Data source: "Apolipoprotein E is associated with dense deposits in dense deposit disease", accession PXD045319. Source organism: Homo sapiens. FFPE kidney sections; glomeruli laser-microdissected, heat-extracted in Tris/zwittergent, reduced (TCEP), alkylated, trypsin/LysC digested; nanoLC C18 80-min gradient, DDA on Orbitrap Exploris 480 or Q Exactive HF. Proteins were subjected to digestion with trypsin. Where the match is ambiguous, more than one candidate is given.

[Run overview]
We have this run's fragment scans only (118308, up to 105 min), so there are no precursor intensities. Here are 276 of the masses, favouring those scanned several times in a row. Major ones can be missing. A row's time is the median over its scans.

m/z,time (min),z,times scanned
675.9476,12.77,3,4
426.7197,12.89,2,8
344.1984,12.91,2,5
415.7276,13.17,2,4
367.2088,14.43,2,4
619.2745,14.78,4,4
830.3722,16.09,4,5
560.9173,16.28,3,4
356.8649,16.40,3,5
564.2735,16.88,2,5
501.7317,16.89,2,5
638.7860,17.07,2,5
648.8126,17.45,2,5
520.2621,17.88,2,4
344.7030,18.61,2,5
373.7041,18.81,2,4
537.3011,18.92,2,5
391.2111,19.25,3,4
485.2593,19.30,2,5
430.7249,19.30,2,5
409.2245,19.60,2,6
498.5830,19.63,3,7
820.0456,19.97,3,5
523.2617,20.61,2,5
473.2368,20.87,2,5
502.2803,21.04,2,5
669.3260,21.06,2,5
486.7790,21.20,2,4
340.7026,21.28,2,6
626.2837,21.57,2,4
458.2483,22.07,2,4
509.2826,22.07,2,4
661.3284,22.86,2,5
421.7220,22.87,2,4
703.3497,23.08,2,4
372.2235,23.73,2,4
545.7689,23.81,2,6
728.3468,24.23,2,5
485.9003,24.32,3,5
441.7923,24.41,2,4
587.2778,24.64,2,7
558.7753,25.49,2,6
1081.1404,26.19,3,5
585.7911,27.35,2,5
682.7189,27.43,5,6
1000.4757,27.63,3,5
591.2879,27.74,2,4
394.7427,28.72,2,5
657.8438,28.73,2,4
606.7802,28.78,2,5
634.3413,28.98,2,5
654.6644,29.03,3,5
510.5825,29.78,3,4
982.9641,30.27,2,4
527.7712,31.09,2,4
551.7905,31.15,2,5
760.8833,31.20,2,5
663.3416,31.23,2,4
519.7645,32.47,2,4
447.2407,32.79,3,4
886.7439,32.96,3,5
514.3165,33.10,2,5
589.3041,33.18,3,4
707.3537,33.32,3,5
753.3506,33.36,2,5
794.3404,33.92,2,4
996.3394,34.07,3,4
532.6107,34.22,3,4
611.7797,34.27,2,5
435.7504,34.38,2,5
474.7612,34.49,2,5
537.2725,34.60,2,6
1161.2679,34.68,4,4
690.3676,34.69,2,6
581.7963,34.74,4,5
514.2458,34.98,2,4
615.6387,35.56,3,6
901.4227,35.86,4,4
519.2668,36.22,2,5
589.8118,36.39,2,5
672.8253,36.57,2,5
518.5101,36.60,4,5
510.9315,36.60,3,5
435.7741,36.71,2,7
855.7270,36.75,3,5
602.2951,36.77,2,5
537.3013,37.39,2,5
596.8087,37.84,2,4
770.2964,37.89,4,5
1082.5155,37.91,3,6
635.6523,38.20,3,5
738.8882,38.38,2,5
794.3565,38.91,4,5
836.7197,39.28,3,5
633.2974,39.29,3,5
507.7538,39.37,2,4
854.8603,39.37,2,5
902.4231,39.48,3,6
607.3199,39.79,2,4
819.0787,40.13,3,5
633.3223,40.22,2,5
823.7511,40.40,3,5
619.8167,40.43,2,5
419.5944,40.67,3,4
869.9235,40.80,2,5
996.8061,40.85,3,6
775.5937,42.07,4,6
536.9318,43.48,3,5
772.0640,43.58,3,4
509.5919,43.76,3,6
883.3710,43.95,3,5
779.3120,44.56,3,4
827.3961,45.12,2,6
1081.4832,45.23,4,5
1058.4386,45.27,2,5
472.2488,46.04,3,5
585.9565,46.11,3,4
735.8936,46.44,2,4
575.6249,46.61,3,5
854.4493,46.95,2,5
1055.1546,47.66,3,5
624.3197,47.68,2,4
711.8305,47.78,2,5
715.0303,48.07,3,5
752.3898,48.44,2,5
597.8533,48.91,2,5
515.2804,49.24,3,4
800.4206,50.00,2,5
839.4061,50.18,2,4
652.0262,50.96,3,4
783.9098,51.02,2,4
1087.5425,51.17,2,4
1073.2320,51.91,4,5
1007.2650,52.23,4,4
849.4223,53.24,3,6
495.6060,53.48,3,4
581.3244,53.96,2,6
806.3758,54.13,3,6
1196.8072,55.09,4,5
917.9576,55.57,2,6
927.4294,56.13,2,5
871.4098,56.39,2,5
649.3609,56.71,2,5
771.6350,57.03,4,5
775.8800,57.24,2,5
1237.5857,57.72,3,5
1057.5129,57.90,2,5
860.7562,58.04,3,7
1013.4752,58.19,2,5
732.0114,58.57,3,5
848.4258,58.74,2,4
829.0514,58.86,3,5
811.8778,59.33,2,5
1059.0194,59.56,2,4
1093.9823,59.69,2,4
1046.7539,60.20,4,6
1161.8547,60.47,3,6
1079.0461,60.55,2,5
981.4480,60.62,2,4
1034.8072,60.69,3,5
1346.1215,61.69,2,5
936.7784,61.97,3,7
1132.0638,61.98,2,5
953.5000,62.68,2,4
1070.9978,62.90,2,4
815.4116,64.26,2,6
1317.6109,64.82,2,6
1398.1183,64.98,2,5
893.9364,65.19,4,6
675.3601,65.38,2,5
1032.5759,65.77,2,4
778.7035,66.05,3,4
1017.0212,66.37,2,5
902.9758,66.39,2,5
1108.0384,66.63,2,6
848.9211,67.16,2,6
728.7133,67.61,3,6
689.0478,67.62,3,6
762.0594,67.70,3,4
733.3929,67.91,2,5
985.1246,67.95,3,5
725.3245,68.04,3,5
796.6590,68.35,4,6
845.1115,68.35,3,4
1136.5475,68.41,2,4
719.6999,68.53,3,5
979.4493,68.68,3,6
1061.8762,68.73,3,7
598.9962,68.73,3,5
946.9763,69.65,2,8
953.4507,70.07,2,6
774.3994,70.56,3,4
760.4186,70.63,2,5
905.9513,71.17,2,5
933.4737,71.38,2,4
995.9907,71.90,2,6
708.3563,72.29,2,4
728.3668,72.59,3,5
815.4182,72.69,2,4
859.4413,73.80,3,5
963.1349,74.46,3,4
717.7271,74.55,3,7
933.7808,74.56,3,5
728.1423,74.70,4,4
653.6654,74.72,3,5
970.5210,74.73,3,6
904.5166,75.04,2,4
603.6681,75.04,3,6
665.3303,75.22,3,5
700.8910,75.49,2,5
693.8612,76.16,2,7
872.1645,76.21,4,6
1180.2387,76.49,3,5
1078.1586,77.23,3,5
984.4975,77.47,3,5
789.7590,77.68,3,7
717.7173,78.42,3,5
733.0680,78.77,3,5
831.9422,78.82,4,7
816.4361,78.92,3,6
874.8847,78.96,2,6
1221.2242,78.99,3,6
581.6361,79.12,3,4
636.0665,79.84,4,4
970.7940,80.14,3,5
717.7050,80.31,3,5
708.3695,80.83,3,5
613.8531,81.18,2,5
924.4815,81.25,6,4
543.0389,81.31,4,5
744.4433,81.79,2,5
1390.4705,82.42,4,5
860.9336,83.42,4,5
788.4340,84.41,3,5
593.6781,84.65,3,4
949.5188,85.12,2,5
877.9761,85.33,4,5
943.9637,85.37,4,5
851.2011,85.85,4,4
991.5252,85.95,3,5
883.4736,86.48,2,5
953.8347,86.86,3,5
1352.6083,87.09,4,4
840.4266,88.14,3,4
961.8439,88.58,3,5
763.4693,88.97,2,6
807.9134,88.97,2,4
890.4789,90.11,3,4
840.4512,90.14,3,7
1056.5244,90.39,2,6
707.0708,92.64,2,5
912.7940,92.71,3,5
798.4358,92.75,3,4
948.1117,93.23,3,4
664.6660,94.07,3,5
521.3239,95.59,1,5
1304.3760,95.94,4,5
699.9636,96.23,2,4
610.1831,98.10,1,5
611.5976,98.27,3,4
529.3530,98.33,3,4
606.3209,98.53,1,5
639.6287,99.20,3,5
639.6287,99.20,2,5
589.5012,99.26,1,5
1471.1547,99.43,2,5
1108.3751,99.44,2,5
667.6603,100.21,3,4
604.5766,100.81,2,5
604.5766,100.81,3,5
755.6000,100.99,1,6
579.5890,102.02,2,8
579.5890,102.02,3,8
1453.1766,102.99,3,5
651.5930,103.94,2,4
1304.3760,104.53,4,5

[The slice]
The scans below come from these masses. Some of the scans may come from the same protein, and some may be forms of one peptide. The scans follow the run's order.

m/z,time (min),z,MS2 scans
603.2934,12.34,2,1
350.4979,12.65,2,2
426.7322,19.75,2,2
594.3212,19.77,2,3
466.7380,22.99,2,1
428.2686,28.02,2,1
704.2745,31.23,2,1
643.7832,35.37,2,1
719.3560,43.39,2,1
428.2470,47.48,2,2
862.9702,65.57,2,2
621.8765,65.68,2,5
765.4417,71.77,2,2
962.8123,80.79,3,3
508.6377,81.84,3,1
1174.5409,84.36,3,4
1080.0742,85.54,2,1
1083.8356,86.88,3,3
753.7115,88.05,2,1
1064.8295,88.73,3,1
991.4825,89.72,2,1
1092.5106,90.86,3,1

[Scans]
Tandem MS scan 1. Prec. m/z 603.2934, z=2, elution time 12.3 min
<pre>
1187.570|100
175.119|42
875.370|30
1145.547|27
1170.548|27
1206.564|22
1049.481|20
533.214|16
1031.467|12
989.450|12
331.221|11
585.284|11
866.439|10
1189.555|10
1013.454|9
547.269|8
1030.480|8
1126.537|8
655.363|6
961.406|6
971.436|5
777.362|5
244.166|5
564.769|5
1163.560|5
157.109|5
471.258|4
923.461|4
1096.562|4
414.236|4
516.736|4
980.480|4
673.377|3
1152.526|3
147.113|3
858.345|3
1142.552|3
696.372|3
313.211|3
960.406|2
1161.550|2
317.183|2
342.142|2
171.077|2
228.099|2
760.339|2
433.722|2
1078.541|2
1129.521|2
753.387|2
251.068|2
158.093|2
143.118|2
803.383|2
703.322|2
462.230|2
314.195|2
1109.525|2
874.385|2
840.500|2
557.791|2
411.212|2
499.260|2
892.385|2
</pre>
Annotated peaks: 175.119 y1; 331.221 y2; 673.377 y6; 1049.481 y9; 533.214 b4; 703.322 b6; 760.339 b7; 875.370 b8; 1031.467 b9; 157.109 y1-H2O; 158.093 y1-NH3; 313.211 y2-H2O; 314.195 y2-NH3; 655.363 y6-H2O; 516.736 y9-NH3++; 858.345 b8-NH3; 1013.454 b9-H2O
Match: RC(+57.02)TDAVGDRR - very strong
From: Complement component C9 (C9, P02748)

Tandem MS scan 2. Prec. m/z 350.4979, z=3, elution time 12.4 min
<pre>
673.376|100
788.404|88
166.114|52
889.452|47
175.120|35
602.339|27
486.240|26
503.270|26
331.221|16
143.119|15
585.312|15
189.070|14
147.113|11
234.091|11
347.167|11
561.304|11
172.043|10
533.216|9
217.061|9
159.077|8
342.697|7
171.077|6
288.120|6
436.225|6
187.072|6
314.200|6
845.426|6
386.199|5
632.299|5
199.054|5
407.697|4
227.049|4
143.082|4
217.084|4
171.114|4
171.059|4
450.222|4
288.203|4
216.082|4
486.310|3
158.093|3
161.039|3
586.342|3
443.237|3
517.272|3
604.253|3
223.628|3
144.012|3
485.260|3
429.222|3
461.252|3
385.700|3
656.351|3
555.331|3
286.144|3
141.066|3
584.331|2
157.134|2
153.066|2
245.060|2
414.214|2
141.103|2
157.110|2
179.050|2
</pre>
Against scan 1, this peptide measures about 156.10 Da lighter. Shared peaks include scan 1's y1, y2 and y6.
Annotated peaks: 175.120 y1; 331.221 y2; 166.114 y2++; 223.628 y3++; 503.270 y4; 602.339 y5; 673.376 y6; 788.404 y7; 889.452 y8; 157.110 y1-H2O; 158.093 y1-NH3; 429.222 y3-NH3; 485.260 y4-H2O; 486.240 y4-NH3; 584.331 y5-H2O; 585.312 y5-NH3; 656.351 y6-NH3; 385.700 y7-H2O++; 436.225 y8-H2O++; 234.091 a2; 143.119 internal AV-CO; 159.077 internal DA-CO; 171.114 internal AV; 187.072 internal DA; 217.084 internal TD; 288.120 internal TDA
Match: C(+57.02)TDAVGDRR - very strong
From: Complement component C9 (C9, P02748)

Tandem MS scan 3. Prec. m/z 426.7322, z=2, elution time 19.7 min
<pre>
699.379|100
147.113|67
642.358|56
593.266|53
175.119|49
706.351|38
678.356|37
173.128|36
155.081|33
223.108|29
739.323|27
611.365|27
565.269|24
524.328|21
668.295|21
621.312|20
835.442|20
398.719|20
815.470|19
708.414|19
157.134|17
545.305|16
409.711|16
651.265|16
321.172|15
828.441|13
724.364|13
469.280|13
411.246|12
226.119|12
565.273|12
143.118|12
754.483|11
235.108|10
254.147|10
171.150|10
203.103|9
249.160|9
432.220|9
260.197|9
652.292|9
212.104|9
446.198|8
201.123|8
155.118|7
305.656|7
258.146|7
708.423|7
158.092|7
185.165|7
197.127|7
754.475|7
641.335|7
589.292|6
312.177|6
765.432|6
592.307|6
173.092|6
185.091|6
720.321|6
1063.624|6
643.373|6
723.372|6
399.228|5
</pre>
Annotated peaks: 147.113 y1; 260.197 y2; 765.432 y6; 446.198 b4; 593.266 b5; 706.351 b6; 592.307 y5-NH3; 565.273 a5; 678.356 a6
Match: SRDSFLK - strong
From: Large ribosomal subunit protein eL21 (RPL21, P46778) (or a close relative)

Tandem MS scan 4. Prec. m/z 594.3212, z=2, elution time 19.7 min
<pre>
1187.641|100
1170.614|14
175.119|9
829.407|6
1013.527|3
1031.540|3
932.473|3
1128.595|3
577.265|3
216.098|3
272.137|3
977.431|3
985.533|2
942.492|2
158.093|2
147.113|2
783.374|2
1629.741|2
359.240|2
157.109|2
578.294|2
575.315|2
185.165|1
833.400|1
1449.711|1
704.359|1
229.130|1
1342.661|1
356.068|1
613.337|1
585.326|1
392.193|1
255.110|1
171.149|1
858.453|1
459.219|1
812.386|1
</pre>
Annotated peaks: 175.119 y1; 359.240 y3; 575.315 y5; 704.359 y6; 833.400 y7; 932.473 y8; 1031.540 y9; 613.337 b5; 829.407 b7; 942.492 b8; 1013.527 b9; 157.109 y1-H2O; 158.093 y1-NH3; 229.130 y2-NH3; 812.386 b7-NH3; 985.533 a9; 1187.641 prec
Match: RVVEESELAR - very strong
From: Complement component C9 (C9, P02748)

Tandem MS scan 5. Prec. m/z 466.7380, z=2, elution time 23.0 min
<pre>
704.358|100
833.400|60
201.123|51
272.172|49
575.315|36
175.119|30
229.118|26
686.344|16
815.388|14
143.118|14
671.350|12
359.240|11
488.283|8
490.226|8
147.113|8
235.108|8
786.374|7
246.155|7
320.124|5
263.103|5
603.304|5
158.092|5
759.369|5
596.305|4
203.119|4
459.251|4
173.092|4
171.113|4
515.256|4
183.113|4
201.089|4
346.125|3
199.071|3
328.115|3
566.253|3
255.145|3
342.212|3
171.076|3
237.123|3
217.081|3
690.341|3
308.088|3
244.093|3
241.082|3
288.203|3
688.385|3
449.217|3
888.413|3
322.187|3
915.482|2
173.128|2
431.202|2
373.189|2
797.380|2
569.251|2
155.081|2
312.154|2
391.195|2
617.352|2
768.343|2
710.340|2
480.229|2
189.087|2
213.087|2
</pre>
Against scan 4, this peptide measures about 255.17 Da lighter. Recurring here: scan 4's y1, y3, y5, y6 and y7.
Annotated peaks: 175.119 y1; 246.155 y2; 359.240 y3; 488.283 y4; 575.315 y5; 704.358 y6; 833.400 y7; 229.118 b2; 158.092 y1-NH3; 342.212 y3-NH3; 686.344 y6-H2O; 815.388 y7-H2O; 201.123 a2; 189.087 internal ES-CO; 199.071 internal ES-H2O; 217.081 internal ES; 328.115 internal EES-H2O; 346.125 internal EES
Match: VEESELAR - very strong
From: Complement component C9 (C9, P02748)

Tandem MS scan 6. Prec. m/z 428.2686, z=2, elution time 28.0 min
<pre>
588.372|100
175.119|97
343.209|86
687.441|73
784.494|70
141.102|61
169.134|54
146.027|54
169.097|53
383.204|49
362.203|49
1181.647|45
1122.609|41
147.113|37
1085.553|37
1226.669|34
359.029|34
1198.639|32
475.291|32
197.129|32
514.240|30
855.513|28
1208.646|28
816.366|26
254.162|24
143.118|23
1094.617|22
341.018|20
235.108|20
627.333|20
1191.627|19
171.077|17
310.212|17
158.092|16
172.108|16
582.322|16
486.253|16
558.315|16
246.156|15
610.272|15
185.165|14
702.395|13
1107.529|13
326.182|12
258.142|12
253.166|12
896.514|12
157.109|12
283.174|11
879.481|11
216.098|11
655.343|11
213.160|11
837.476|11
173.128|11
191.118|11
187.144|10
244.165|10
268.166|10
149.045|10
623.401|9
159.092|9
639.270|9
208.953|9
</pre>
Annotated peaks: 147.113 y1; 362.203 y3; 475.291 y4; 588.372 y5; 687.441 y6; 784.494 y7; 169.097 b2; 268.166 b3; 258.142 y2-NH3; 141.102 a2; 310.212 internal PVL
Match: APVLISQK - very strong
From: Complement component C9 (C9, P02748) (or a close relative)

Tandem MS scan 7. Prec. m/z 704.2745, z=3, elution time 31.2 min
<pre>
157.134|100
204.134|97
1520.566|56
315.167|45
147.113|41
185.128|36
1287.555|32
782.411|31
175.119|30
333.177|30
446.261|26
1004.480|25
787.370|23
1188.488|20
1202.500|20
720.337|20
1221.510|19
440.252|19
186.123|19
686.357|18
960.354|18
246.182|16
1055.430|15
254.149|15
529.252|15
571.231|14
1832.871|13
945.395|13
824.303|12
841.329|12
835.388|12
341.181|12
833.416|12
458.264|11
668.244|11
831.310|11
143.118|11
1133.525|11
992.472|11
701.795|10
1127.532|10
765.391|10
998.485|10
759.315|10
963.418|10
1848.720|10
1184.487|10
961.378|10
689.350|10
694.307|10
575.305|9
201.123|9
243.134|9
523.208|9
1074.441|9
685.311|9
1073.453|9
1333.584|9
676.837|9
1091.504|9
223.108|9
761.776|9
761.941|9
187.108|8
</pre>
Annotated peaks: 175.119 y1; 529.252 y4; 782.411 y6; 998.485 y8; 1127.532 y9; 1287.555 y10; 701.795 y11++; 759.315 y12++; 1848.720 y15; 765.391 y6-NH3; 831.310 b14-H2O++; 960.354 b16-NH3++
Match: DFSDEDDC(+57.02)ESEPRPPC(+57.02)R - very strong
From: Complement component C9 (C9, P02748)

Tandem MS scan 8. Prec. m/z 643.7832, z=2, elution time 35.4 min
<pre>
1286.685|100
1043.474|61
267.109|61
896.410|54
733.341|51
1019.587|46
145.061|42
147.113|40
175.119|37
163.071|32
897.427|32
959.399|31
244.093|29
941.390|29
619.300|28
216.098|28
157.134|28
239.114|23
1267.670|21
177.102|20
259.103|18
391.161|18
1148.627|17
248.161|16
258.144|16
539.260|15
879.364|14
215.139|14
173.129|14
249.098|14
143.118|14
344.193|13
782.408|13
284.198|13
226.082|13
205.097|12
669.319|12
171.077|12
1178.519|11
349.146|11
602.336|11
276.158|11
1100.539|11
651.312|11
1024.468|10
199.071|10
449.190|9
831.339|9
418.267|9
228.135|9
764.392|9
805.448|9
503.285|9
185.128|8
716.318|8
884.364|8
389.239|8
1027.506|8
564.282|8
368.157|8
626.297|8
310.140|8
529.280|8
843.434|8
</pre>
Annotated peaks: 175.119 y1; 449.190 y3; 619.300 y5; 733.341 y6; 896.410 y7; 1043.474 y8; 244.093 b2; 391.161 b3; 716.318 y6-NH3; 226.082 b2-H2O; 216.098 a2
Match: NEFYNGLC(+57.02)NR - very strong
From: Complement component C9 (C9, P02748)

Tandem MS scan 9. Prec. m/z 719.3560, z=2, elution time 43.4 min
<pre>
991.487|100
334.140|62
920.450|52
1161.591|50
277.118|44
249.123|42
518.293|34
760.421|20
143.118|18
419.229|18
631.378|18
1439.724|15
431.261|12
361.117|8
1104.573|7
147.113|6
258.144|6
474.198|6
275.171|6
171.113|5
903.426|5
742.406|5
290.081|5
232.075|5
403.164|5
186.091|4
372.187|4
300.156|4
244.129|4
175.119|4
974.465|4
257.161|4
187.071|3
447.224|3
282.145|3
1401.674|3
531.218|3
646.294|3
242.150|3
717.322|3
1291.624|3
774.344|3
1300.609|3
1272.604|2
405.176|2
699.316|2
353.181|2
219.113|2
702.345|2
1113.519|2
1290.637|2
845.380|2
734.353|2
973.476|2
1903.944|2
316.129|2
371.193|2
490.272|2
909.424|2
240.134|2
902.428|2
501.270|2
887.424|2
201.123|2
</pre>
Annotated peaks: 147.113 y1; 275.171 y2; 431.261 y3; 518.293 y4; 631.378 y5; 760.421 y6; 920.450 y7; 991.487 y8; 1104.573 y9; 1161.591 y10; 1290.637 y11; 277.118 b2; 334.140 b3; 447.224 b4; 257.161 y2-H2O; 258.144 y2-NH3; 501.270 y4-NH3; 742.406 y6-H2O; 903.426 y7-NH3; 973.476 y8-H2O; 974.465 y8-NH3; 316.129 b3-H2O; 249.123 a2; 419.229 a4; 143.118 internal GI-CO; 171.113 internal GI; 187.071 internal EG; 201.123 internal IS; 232.075 internal AC(+57.02); 242.150 internal GIA; 244.129 internal SK(+27.99); 282.145 internal EGI-H2O; 290.081 internal C(+57.02)E; 300.156 internal EGI; 361.117 internal AC(+57.02)E; 371.193 internal EGIA; 372.187 internal SK(+27.99)Q; 403.164 internal C(+57.02)EI; 474.198 internal IAC(+57.02)E
Match: FEGIAC(+57.02)EISK(+27.99)QK - strong
From: Complement component C9 (C9, P02748)

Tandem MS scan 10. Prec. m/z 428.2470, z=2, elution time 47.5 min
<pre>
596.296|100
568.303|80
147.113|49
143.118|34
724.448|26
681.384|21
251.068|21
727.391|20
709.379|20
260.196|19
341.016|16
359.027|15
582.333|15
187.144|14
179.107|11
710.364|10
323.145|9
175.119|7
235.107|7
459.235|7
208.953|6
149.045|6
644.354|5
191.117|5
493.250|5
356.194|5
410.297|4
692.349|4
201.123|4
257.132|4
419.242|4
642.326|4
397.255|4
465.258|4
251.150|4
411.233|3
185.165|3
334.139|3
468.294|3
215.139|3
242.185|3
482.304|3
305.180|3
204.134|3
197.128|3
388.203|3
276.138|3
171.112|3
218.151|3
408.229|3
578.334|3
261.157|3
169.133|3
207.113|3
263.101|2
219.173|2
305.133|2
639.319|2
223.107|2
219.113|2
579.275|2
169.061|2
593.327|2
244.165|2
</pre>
Annotated peaks: 147.113 y1; 260.196 y2; 397.255 y3; 468.294 y4; 582.333 y5; 724.448 y6; 388.203 b3; 459.235 b4; 596.296 b5; 709.379 b6; 242.185 y2-H2O; 257.132 b2-NH3; 579.275 b5-NH3; 692.349 b6-NH3; 568.303 a5; 681.384 a6; 419.242 prec-H2O++; 251.150 internal HL; 323.145 internal NAH; 465.258 internal K(+14.02)NAH
Match: MK(+14.02)NAHLK - strong
From: Complement component C9 (C9, P02748)

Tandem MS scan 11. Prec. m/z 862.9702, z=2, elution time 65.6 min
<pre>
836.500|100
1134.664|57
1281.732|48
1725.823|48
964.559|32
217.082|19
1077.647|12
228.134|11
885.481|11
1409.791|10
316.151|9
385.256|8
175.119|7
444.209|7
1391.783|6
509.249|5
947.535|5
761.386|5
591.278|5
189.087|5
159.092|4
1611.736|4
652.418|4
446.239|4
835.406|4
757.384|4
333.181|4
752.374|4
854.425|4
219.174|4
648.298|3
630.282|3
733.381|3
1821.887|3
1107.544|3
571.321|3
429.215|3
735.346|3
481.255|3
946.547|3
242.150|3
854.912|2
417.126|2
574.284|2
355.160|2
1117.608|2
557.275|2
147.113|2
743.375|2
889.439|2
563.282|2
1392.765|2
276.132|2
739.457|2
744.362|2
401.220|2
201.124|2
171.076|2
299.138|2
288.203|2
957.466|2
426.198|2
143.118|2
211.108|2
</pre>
Annotated peaks: 175.119 y1; 288.203 y2; 385.256 y3; 652.418 y6; 836.500 y8; 964.559 y9; 1077.647 y10; 1134.664 y11; 1281.732 y12; 1409.791 y13; 217.082 b2; 316.151 b3; 444.209 b4; 591.278 b5; 648.298 b6; 761.386 b7; 889.439 b8; 946.547 y9-H2O; 947.535 y9-NH3; 1391.783 y13-H2O; 1392.765 y13-NH3; 426.198 b4-H2O; 630.282 b6-H2O; 743.375 b7-H2O; 744.362 b7-NH3; 189.087 a2; 563.282 a5; 228.134 internal VQ; 242.150 internal LQ; 446.239 internal QFGL
Match: SEVQFGLQPSGPLPLR - very strong
From: Acid phosphatase type 7 (ACP7, Q6ZNF0)

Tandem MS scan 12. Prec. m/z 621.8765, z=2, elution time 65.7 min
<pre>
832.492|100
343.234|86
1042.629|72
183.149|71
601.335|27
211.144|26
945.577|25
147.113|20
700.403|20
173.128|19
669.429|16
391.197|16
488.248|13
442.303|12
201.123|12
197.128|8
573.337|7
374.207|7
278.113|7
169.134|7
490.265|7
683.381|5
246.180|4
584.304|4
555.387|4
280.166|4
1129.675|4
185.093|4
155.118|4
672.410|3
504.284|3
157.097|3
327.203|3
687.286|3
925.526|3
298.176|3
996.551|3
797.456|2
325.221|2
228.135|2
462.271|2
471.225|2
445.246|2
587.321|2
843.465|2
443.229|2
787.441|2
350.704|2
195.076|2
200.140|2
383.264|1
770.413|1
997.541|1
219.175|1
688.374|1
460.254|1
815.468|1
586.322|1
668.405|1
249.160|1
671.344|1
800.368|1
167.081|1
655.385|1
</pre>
Annotated peaks: 147.113 y1; 246.180 y2; 343.234 y3; 442.303 y4; 555.387 y5; 669.429 y6; 832.492 y7; 945.577 y8; 1042.629 y9; 201.123 b2; 298.176 b3; 325.221 y3-H2O; 815.468 y7-NH3; 280.166 b3-H2O; 671.344 b6-NH3; 173.128 a2; 157.097 internal SP-CO; 167.081 internal SP-H2O; 169.134 internal VP-CO; 183.149 internal PI-CO; 185.093 internal SP; 197.128 internal VP; 200.140 internal NL-CO; 211.144 internal PI; 228.135 internal NL; 278.113 internal YN; 327.203 internal NLV; 374.207 internal PIY; 391.197 internal IYN; 488.248 internal PIYN; 490.265 internal YNLV; 504.284 internal IYNL; 601.335 internal PIYNL; 700.403 internal PIYNLV
Match: LSPIYNLVPVK - very strong
From: Complement component C9 (C9, P02748)

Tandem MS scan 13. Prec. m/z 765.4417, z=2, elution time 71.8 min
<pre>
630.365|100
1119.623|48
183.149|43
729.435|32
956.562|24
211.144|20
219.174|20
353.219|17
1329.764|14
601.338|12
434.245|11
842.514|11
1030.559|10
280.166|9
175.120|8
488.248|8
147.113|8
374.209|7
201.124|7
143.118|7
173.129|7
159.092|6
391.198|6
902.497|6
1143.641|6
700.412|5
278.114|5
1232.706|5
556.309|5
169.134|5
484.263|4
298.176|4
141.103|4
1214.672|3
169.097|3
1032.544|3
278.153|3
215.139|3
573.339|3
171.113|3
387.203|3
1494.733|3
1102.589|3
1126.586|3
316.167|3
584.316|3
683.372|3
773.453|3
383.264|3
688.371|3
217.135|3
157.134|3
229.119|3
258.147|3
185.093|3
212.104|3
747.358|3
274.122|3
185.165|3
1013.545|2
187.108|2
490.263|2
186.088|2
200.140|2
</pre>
Relative to scan 12, the neutral mass is about 287.13 Da heavier. Shared peaks include that scan's b2, b3 and y1. Moved by the same mass: that scan's y3 to 630.365 (y5 here), y4 to 729.435 (y6 here), y5 to 842.514 (y7 here), y6 to 956.562 (y8 here), y7 to 1119.623 (y9 here).
Annotated peaks: 147.113 y1; 278.153 y2; 434.245 y3; 630.365 y5; 729.435 y6; 842.514 y7; 956.562 y8; 1119.623 y9; 1232.706 y10; 1329.764 y11; 201.124 b2; 298.176 b3; 688.371 b6; 1102.589 y9-NH3; 280.166 b3-H2O; 556.309 b5-H2O; 173.129 a2; 183.149 internal PI-CO; 185.093 internal SP; 211.144 internal PI; 278.114 internal YN; 353.219 internal PVK(+27.99); 374.209 internal PIY; 387.203 internal VK(+27.99)M; 391.198 internal IYN; 488.248 internal PIYN; 490.263 internal YNLV; 601.338 internal PIYNL
Match: LSPIYNLVPVK(+27.99)MK - strong
From: Complement component C9 (C9, P02748)

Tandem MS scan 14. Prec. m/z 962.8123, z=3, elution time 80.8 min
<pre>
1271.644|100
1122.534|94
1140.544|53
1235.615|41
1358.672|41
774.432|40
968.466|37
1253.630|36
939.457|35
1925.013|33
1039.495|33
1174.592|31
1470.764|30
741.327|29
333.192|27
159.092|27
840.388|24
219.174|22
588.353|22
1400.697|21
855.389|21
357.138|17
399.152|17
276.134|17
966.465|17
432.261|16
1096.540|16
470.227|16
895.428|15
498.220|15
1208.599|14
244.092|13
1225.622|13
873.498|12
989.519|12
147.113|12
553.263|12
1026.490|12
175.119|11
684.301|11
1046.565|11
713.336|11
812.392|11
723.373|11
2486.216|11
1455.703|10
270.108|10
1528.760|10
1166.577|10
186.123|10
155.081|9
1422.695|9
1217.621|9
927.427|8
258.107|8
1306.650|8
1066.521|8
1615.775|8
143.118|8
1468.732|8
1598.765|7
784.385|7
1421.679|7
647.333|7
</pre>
Annotated peaks: 147.113 y1; 333.192 y2; 432.261 y3; 588.353 y5; 774.432 y6; 873.498 y7; 1174.592 y10; 1271.644 y11; 1358.672 y12; 741.327 b6; 968.466 b9; 1039.495 b10; 1140.544 b11; 1253.630 b12; 1400.697 b13; 1528.760 b14; 1615.775 b15; 1468.732 y13-H2O; 1122.534 b11-H2O; 1235.615 b12-H2O; 1598.765 b15-NH3; 713.336 a6; 155.081 internal PG; 270.108 internal PGD; 276.134 internal FQ; 357.138 internal SPGD; 399.152 internal PGDE; 498.220 internal PGDEV; 684.301 internal PGDEVW; 159.092 immonium W
Match: TSQTWHGGIATIFQSPGDEVWGVVWK - very strong
From: Gamma-glutamylcyclotransferase (GGCT, O75223)

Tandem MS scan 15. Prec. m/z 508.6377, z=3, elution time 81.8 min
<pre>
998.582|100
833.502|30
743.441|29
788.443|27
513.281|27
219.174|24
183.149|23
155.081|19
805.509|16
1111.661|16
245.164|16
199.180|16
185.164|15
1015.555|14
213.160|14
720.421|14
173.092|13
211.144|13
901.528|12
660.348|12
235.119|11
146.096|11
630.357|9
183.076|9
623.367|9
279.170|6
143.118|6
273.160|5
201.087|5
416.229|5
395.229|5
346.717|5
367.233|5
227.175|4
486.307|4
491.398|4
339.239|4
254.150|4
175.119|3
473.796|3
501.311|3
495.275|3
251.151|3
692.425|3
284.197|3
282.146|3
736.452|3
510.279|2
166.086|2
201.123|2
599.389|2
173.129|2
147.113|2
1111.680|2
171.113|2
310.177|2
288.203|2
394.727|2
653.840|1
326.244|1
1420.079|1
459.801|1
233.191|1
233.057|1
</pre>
Annotated peaks: 166.086 y1; 279.170 y2; 416.229 y3; 513.281 y4; 660.348 y5; 788.443 y6; 394.727 y6++; 901.528 y7; 998.582 y8; 1111.661 y9; 201.087 b2; 623.367 b6; 736.452 b7; 183.076 b2-H2O; 282.146 b3-H2O; 395.229 b4-H2O; 173.092 a2; 143.118 internal AV-CO; 171.113 internal AV; 183.149 internal LP-CO; 185.164 internal VI-CO; 199.180 internal IL-CO; 211.144 internal LP; 213.160 internal VI; 227.175 internal IL; 235.119 internal PH; 251.151 internal HL; 284.197 internal AVI; 326.244 internal VIL; 339.239 internal PIK; 486.307 internal PIKF; 510.279 internal KFPH; 720.421 internal PIKFPH
Match: EAVILPIKFPHLF - very strong
From: Vacuolar protein sorting-associated protein 4B (VPS4B, O75351) (or a close relative)

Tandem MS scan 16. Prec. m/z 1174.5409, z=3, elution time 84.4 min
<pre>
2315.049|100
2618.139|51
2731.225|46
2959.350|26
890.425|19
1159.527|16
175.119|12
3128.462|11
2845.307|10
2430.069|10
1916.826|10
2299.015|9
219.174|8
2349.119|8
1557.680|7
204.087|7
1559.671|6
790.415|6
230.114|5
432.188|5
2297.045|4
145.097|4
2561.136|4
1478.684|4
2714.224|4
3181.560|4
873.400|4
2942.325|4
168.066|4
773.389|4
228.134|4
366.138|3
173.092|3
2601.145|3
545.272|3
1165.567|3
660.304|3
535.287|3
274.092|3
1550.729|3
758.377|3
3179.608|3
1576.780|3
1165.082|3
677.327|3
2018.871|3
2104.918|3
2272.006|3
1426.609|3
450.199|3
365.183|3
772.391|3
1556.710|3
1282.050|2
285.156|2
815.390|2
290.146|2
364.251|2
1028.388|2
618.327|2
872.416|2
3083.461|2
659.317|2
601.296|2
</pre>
Annotated peaks: 175.119 y1; 290.146 y2; 890.425 y7; 1557.680 y12; 1916.826 y15; 2104.918 y17; 2315.049 y19; 2430.069 y20; 2561.136 y21; 2618.139 y22; 2731.225 y23; 3128.462 y27; 173.092 b2; 230.114 b3; 450.199 b5; 677.327 b7; 790.415 b8; 815.390 y6-H2O; 872.416 y7-H2O; 873.400 y7-NH3; 1426.609 y11-NH3; 2297.045 y19-H2O; 432.188 b5-H2O; 545.272 b6-H2O; 659.317 b7-H2O; 660.304 b7-NH3; 772.391 b8-H2O; 773.389 b8-NH3; 145.097 a2; 228.134 internal IN; 285.156 internal GIN
Match: TAGYGINILGMDPLSTPFDNEFYNGLC(+57.02)NRDR selected as M+1 - weak
From: Complement component C9 (C9, P02748), if the peptide is right

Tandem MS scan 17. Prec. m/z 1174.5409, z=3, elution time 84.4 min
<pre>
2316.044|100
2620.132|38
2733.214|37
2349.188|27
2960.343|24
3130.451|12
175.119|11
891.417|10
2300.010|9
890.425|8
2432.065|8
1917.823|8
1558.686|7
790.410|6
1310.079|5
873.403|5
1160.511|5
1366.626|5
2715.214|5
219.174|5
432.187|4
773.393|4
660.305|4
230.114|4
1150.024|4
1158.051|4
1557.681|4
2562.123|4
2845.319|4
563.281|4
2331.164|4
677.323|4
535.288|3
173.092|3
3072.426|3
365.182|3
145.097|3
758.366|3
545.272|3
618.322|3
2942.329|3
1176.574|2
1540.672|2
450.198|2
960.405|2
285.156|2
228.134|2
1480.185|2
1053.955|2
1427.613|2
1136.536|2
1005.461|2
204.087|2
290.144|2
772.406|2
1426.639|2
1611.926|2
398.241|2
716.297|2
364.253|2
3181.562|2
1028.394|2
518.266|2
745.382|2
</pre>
Annotated peaks: 175.119 y1; 290.144 y2; 890.425 y7; 1005.461 y8; 1558.686 y12; 1917.823 y15; 2316.044 y19; 2562.123 y21; 1310.079 y22++; 1366.626 y23++; 2845.319 y24; 1480.185 y25++; 3072.426 y26; 173.092 b2; 230.114 b3; 450.198 b5; 563.281 b6; 677.323 b7; 790.410 b8; 873.403 y7-NH3; 1426.639 y11-H2O; 1427.613 y11-NH3; 1540.672 y12-H2O; 1150.024 y19-NH3++; 2715.214 y23-NH3; 2942.329 y25-NH3; 432.187 b5-H2O; 545.272 b6-H2O; 660.305 b7-NH3; 772.406 b8-H2O; 773.393 b8-NH3; 145.097 a2; 535.288 a6; 228.134 internal IN; 285.156 internal GIN; 398.241 internal GINI
Match: TAGYGINILGMDPLSTPFDNEFYN(+0.98)GLC(+57.02)NRDR - strong
From: Complement component C9 (C9, P02748)

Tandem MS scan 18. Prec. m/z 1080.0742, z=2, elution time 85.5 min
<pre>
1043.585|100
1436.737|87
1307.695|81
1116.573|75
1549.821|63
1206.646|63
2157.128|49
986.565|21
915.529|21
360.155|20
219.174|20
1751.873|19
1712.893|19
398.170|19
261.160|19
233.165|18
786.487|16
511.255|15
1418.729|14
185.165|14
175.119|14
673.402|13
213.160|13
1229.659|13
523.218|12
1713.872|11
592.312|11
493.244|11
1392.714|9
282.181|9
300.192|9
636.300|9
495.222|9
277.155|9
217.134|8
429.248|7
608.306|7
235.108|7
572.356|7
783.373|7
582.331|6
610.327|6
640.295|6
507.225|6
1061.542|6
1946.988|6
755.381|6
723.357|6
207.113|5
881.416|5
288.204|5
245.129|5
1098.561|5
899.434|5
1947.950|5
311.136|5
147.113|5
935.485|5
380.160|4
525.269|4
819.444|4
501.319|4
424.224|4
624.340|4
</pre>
Annotated peaks: 175.119 y1; 288.204 y2; 501.319 y4; 572.356 y5; 673.402 y6; 786.487 y7; 915.529 y8; 986.565 y9; 1043.585 y10; 1206.646 y11; 1307.695 y12; 1436.737 y13; 1549.821 y14; 1712.893 y15; 1946.988 y17; 213.160 b2; 300.192 b3; 610.327 b5; 1116.573 b9; 1418.729 y13-H2O; 282.181 b3-H2O; 429.248 b4-H2O; 592.312 b5-H2O; 935.485 b8-H2O; 1098.561 b9-H2O; 185.165 a2; 582.331 a5; 207.113 internal SF-CO; 235.108 internal SF; 277.155 internal YL; 380.160 internal SFY-H2O; 398.170 internal SFY; 424.224 internal FYL; 511.255 internal SFYL
Match: LVSFYLETYGAELTANVLR - very strong
From: Apoptosis-associated speck-like protein containing a CARD (PYCARD, Q9ULZ3)

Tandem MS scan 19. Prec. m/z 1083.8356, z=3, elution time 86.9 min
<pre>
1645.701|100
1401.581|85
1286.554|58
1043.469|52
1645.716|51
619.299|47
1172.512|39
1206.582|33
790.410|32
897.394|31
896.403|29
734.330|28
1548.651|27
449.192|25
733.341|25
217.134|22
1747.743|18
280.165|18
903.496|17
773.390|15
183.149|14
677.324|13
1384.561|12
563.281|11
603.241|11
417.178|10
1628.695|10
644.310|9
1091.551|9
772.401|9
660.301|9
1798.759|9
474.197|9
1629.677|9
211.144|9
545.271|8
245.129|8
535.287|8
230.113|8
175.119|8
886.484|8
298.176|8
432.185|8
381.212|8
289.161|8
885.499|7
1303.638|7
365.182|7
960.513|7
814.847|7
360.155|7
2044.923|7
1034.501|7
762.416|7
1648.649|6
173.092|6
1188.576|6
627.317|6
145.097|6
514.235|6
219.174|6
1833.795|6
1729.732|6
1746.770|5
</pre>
Relative to scan 8, this peptide measures about 1962.93 Da heavier. Shared peaks include scan 8's y1, y3, y5, y6, y7 and y8.
Annotated peaks: 175.119 y1; 289.161 y2; 449.192 y3; 619.299 y5; 733.341 y6; 896.403 y7; 1043.469 y8; 1172.512 y9; 1286.554 y10; 1401.581 y11; 1548.651 y12; 1645.701 y13; 1746.770 y14; 1833.795 y15; 173.092 b2; 230.113 b3; 563.281 b6; 677.324 b7; 790.410 b8; 903.496 b9; 960.513 b10; 1091.551 b11; 1206.582 b12; 1303.638 b13; 1384.561 y11-NH3; 814.847 y13-NH3++; 1729.732 y14-NH3; 432.185 b5-H2O; 545.271 b6-H2O; 660.301 b7-NH3; 772.401 b8-H2O; 773.390 b8-NH3; 1188.576 b12-H2O; 145.097 a2; 535.287 a6; 762.416 a8; 183.149 internal PL-CO; 211.144 internal PL; 217.134 internal PF-CO; 245.129 internal PF; 280.165 internal PLS-H2O; 298.176 internal PLS; 360.155 internal PFD; 417.178 internal LGMD; 474.197 internal PFDN; 603.241 internal PFDNE
Match: TAGYGINILGMDPLSTPFDNEFYNGLC(+57.02)NR - very strong
From: Complement component C9 (C9, P02748)

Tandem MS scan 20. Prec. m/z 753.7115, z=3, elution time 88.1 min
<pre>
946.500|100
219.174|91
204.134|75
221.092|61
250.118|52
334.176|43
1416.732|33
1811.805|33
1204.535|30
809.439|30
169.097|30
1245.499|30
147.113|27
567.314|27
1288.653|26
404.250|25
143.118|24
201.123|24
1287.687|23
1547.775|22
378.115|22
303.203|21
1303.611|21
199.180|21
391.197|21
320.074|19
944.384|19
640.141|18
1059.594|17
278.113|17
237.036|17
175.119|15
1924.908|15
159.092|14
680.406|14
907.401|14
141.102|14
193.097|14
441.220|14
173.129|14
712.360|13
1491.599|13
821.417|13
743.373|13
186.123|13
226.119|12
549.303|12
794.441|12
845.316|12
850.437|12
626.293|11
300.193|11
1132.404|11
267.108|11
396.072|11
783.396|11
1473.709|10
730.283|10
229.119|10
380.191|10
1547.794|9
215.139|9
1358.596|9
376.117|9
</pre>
Annotated peaks: 175.119 y1; 441.220 y3; 730.283 y6; 845.316 y7; 944.384 y8; 1204.535 y10; 1303.611 y11; 1473.709 y13; 278.113 b2; 391.197 b3; 250.118 a2
Match: NYLPAINGIVFLVDCADHER - very strong
From: Small COPII coat GTPase SAR1B (SAR1B, Q9Y6B6)

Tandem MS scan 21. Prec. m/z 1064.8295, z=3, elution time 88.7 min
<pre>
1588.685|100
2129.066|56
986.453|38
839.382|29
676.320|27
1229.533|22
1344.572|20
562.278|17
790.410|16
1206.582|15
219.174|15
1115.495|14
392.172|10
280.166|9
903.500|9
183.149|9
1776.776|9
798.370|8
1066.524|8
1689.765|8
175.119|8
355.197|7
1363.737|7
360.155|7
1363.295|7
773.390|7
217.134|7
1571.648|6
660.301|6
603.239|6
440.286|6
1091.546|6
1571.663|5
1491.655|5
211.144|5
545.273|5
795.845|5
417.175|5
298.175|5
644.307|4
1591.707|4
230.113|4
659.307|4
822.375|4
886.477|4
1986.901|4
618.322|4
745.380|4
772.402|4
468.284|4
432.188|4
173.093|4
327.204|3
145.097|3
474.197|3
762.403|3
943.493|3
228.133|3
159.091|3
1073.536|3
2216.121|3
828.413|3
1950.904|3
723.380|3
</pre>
Against scan 19, the neutral mass is about 57.02 Da lighter. The peaks in common include that scan's b2, b3, b8, b9, b12 and y1. Moved by the same mass: that scan's y3 to 392.172, y5 to 562.278, y6 to 676.320, y7 to 839.382, y8 to 986.453.
Annotated peaks: 175.119 y1; 392.172 y3; 562.278 y5; 676.320 y6; 839.382 y7; 986.453 y8; 1115.495 y9; 1229.533 y10; 1344.572 y11; 1588.685 y13; 1776.776 y15; 1986.901 y17; 173.093 b2; 230.113 b3; 790.410 b8; 903.500 b9; 1206.582 b12; 1571.663 y13-NH3; 432.188 b5-H2O; 545.273 b6-H2O; 660.301 b7-NH3; 772.402 b8-H2O; 773.390 b8-NH3; 886.477 b9-NH3; 943.493 b10-NH3; 1073.536 b11-H2O; 145.097 a2; 183.149 internal PL-CO; 211.144 internal PL; 228.133 internal IN; 280.166 internal PLS-H2O; 298.175 internal PLS; 360.155 internal PFD; 474.197 internal PFDN; 603.239 internal PFDNE
Match: TAGYGINILGMDPLSTPFDNEFYNGLCNR - very strong
From: Complement component C9 (C9, P02748)

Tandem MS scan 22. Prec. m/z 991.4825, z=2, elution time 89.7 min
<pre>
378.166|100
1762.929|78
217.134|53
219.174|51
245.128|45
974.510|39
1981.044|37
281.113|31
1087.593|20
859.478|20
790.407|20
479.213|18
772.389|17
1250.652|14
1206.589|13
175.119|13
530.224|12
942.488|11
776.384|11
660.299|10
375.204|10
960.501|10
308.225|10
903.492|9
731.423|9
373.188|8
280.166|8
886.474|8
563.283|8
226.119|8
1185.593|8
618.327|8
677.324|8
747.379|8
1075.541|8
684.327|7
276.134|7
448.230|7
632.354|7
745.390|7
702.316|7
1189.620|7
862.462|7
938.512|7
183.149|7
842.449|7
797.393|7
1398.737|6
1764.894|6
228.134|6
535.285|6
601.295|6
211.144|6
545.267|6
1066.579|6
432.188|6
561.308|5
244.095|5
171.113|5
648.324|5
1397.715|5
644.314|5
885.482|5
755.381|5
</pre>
Compared with scan 21, this peptide measures about 1210.52 Da lighter. Shared peaks include scan 21's b8, b9 and b12. Moved by the same mass: that scan's y13 to 378.166 (y3 here), y17 to 776.384 (y7 here).
Annotated peaks: 281.113 y2; 378.166 y3; 479.213 y4; 776.384 y7; 563.283 b6; 677.324 b7; 790.407 b8; 903.492 b9; 1206.589 b12; 432.188 b5-H2O; 545.267 b6-H2O; 660.299 b7-NH3; 885.482 b9-H2O; 886.474 b9-NH3; 535.285 a6
Match: TAGYGINILGMDPLSTPFD - very strong
From: Complement component C9 (C9, P02748)

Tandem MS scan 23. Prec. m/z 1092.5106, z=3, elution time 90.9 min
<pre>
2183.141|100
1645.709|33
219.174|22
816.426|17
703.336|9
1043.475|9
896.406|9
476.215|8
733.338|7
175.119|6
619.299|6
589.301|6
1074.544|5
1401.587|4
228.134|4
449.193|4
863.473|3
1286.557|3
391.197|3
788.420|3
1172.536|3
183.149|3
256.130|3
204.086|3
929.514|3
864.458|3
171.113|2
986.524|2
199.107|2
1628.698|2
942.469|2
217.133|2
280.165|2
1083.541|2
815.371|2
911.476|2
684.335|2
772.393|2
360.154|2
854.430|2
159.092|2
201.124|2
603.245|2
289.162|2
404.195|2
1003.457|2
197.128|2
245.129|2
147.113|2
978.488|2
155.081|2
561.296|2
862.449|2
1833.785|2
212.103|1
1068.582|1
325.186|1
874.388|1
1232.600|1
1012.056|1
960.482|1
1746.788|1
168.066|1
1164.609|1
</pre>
Compared with scan 19, this peptide measures about 26.02 Da heavier. The peaks in common include that scan's y5, y6, y7, y8, y10, y11, y13 and y15. Shifted by that mass: scan 19's b3 to 256.130, b6 to 589.301, b7 to 703.336, b8 to 816.426, b9 to 929.514.
Annotated peaks: 175.119 y1; 289.162 y2; 449.193 y3; 619.299 y5; 733.338 y6; 896.406 y7; 1043.475 y8; 1286.557 y10; 1401.587 y11; 1645.709 y13; 1833.785 y15; 199.107 b2; 256.130 b3; 476.215 b5; 589.301 b6; 703.336 b7; 816.426 b8; 929.514 b9; 986.524 b10; 1232.600 b12; 1628.698 y13-NH3; 171.113 a2; 228.134 a3; 201.124 internal LS; 217.133 internal PF-CO; 245.129 internal PF; 360.154 internal PFD; 391.197 internal GYGI; 603.245 internal PFDNE
Match: (+26.02)-TAGYGINILGMDPLSTPFDNEFYNGLC(+57.02)NR - strong
From: Complement component C9 (C9, P02748)

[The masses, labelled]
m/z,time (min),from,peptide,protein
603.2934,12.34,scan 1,RC(+57.02)TDAVGDRR,C9
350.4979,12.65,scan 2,C(+57.02)TDAVGDRR,C9
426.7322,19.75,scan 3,SRDSFLK,RPL21 (or a close relative)
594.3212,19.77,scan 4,RVVEESELAR,C9
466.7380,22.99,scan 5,VEESELAR,C9
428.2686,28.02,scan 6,APVLISQK,C9 (or a close relative)
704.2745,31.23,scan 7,DFSDEDDC(+57.02)ESEPRPPC(+57.02)R,C9
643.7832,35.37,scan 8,NEFYNGLC(+57.02)NR,C9
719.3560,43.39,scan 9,FEGIAC(+57.02)EISK(+27.99)QK,C9
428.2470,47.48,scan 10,MK(+14.02)NAHLK,C9
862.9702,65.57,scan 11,SEVQFGLQPSGPLPLR,ACP7
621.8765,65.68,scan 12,LSPIYNLVPVK,C9
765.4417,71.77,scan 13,LSPIYNLVPVK(+27.99)MK,C9
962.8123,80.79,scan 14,TSQTWHGGIATIFQSPGDEVWGVVWK,GGCT
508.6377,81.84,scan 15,EAVILPIKFPHLF,VPS4B (or a close relative)
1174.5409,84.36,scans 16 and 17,TAGYGINILGMDPLSTPFDNEFYN(+0.98)GLC(+57.02)NRDR,C9
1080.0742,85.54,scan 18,LVSFYLETYGAELTANVLR,PYCARD
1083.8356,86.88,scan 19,TAGYGINILGMDPLSTPFDNEFYNGLC(+57.02)NR,C9
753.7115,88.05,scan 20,NYLPAINGIVFLVDCADHER,SAR1B
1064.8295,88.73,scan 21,TAGYGINILGMDPLSTPFDNEFYNGLCNR,C9
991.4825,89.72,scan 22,TAGYGINILGMDPLSTPFD,C9
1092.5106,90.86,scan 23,(+26.02)-TAGYGINILGMDPLSTPFDNEFYNGLC(+57.02)NR,C9

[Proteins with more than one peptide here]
- Scans 1, 2, 4, 5, 6, 7, 8, 9, 10, 12, 13, 17, 19, 21, 22 and 23: 14 peptides of Complement component C9 (C9, P02748). These scans cover residues 77-86, 127-143, 145-185, 465-490 and 534-545 of its 559 residues. 1 of the peptides could also come from a close relative. Scan 16 may belong here too.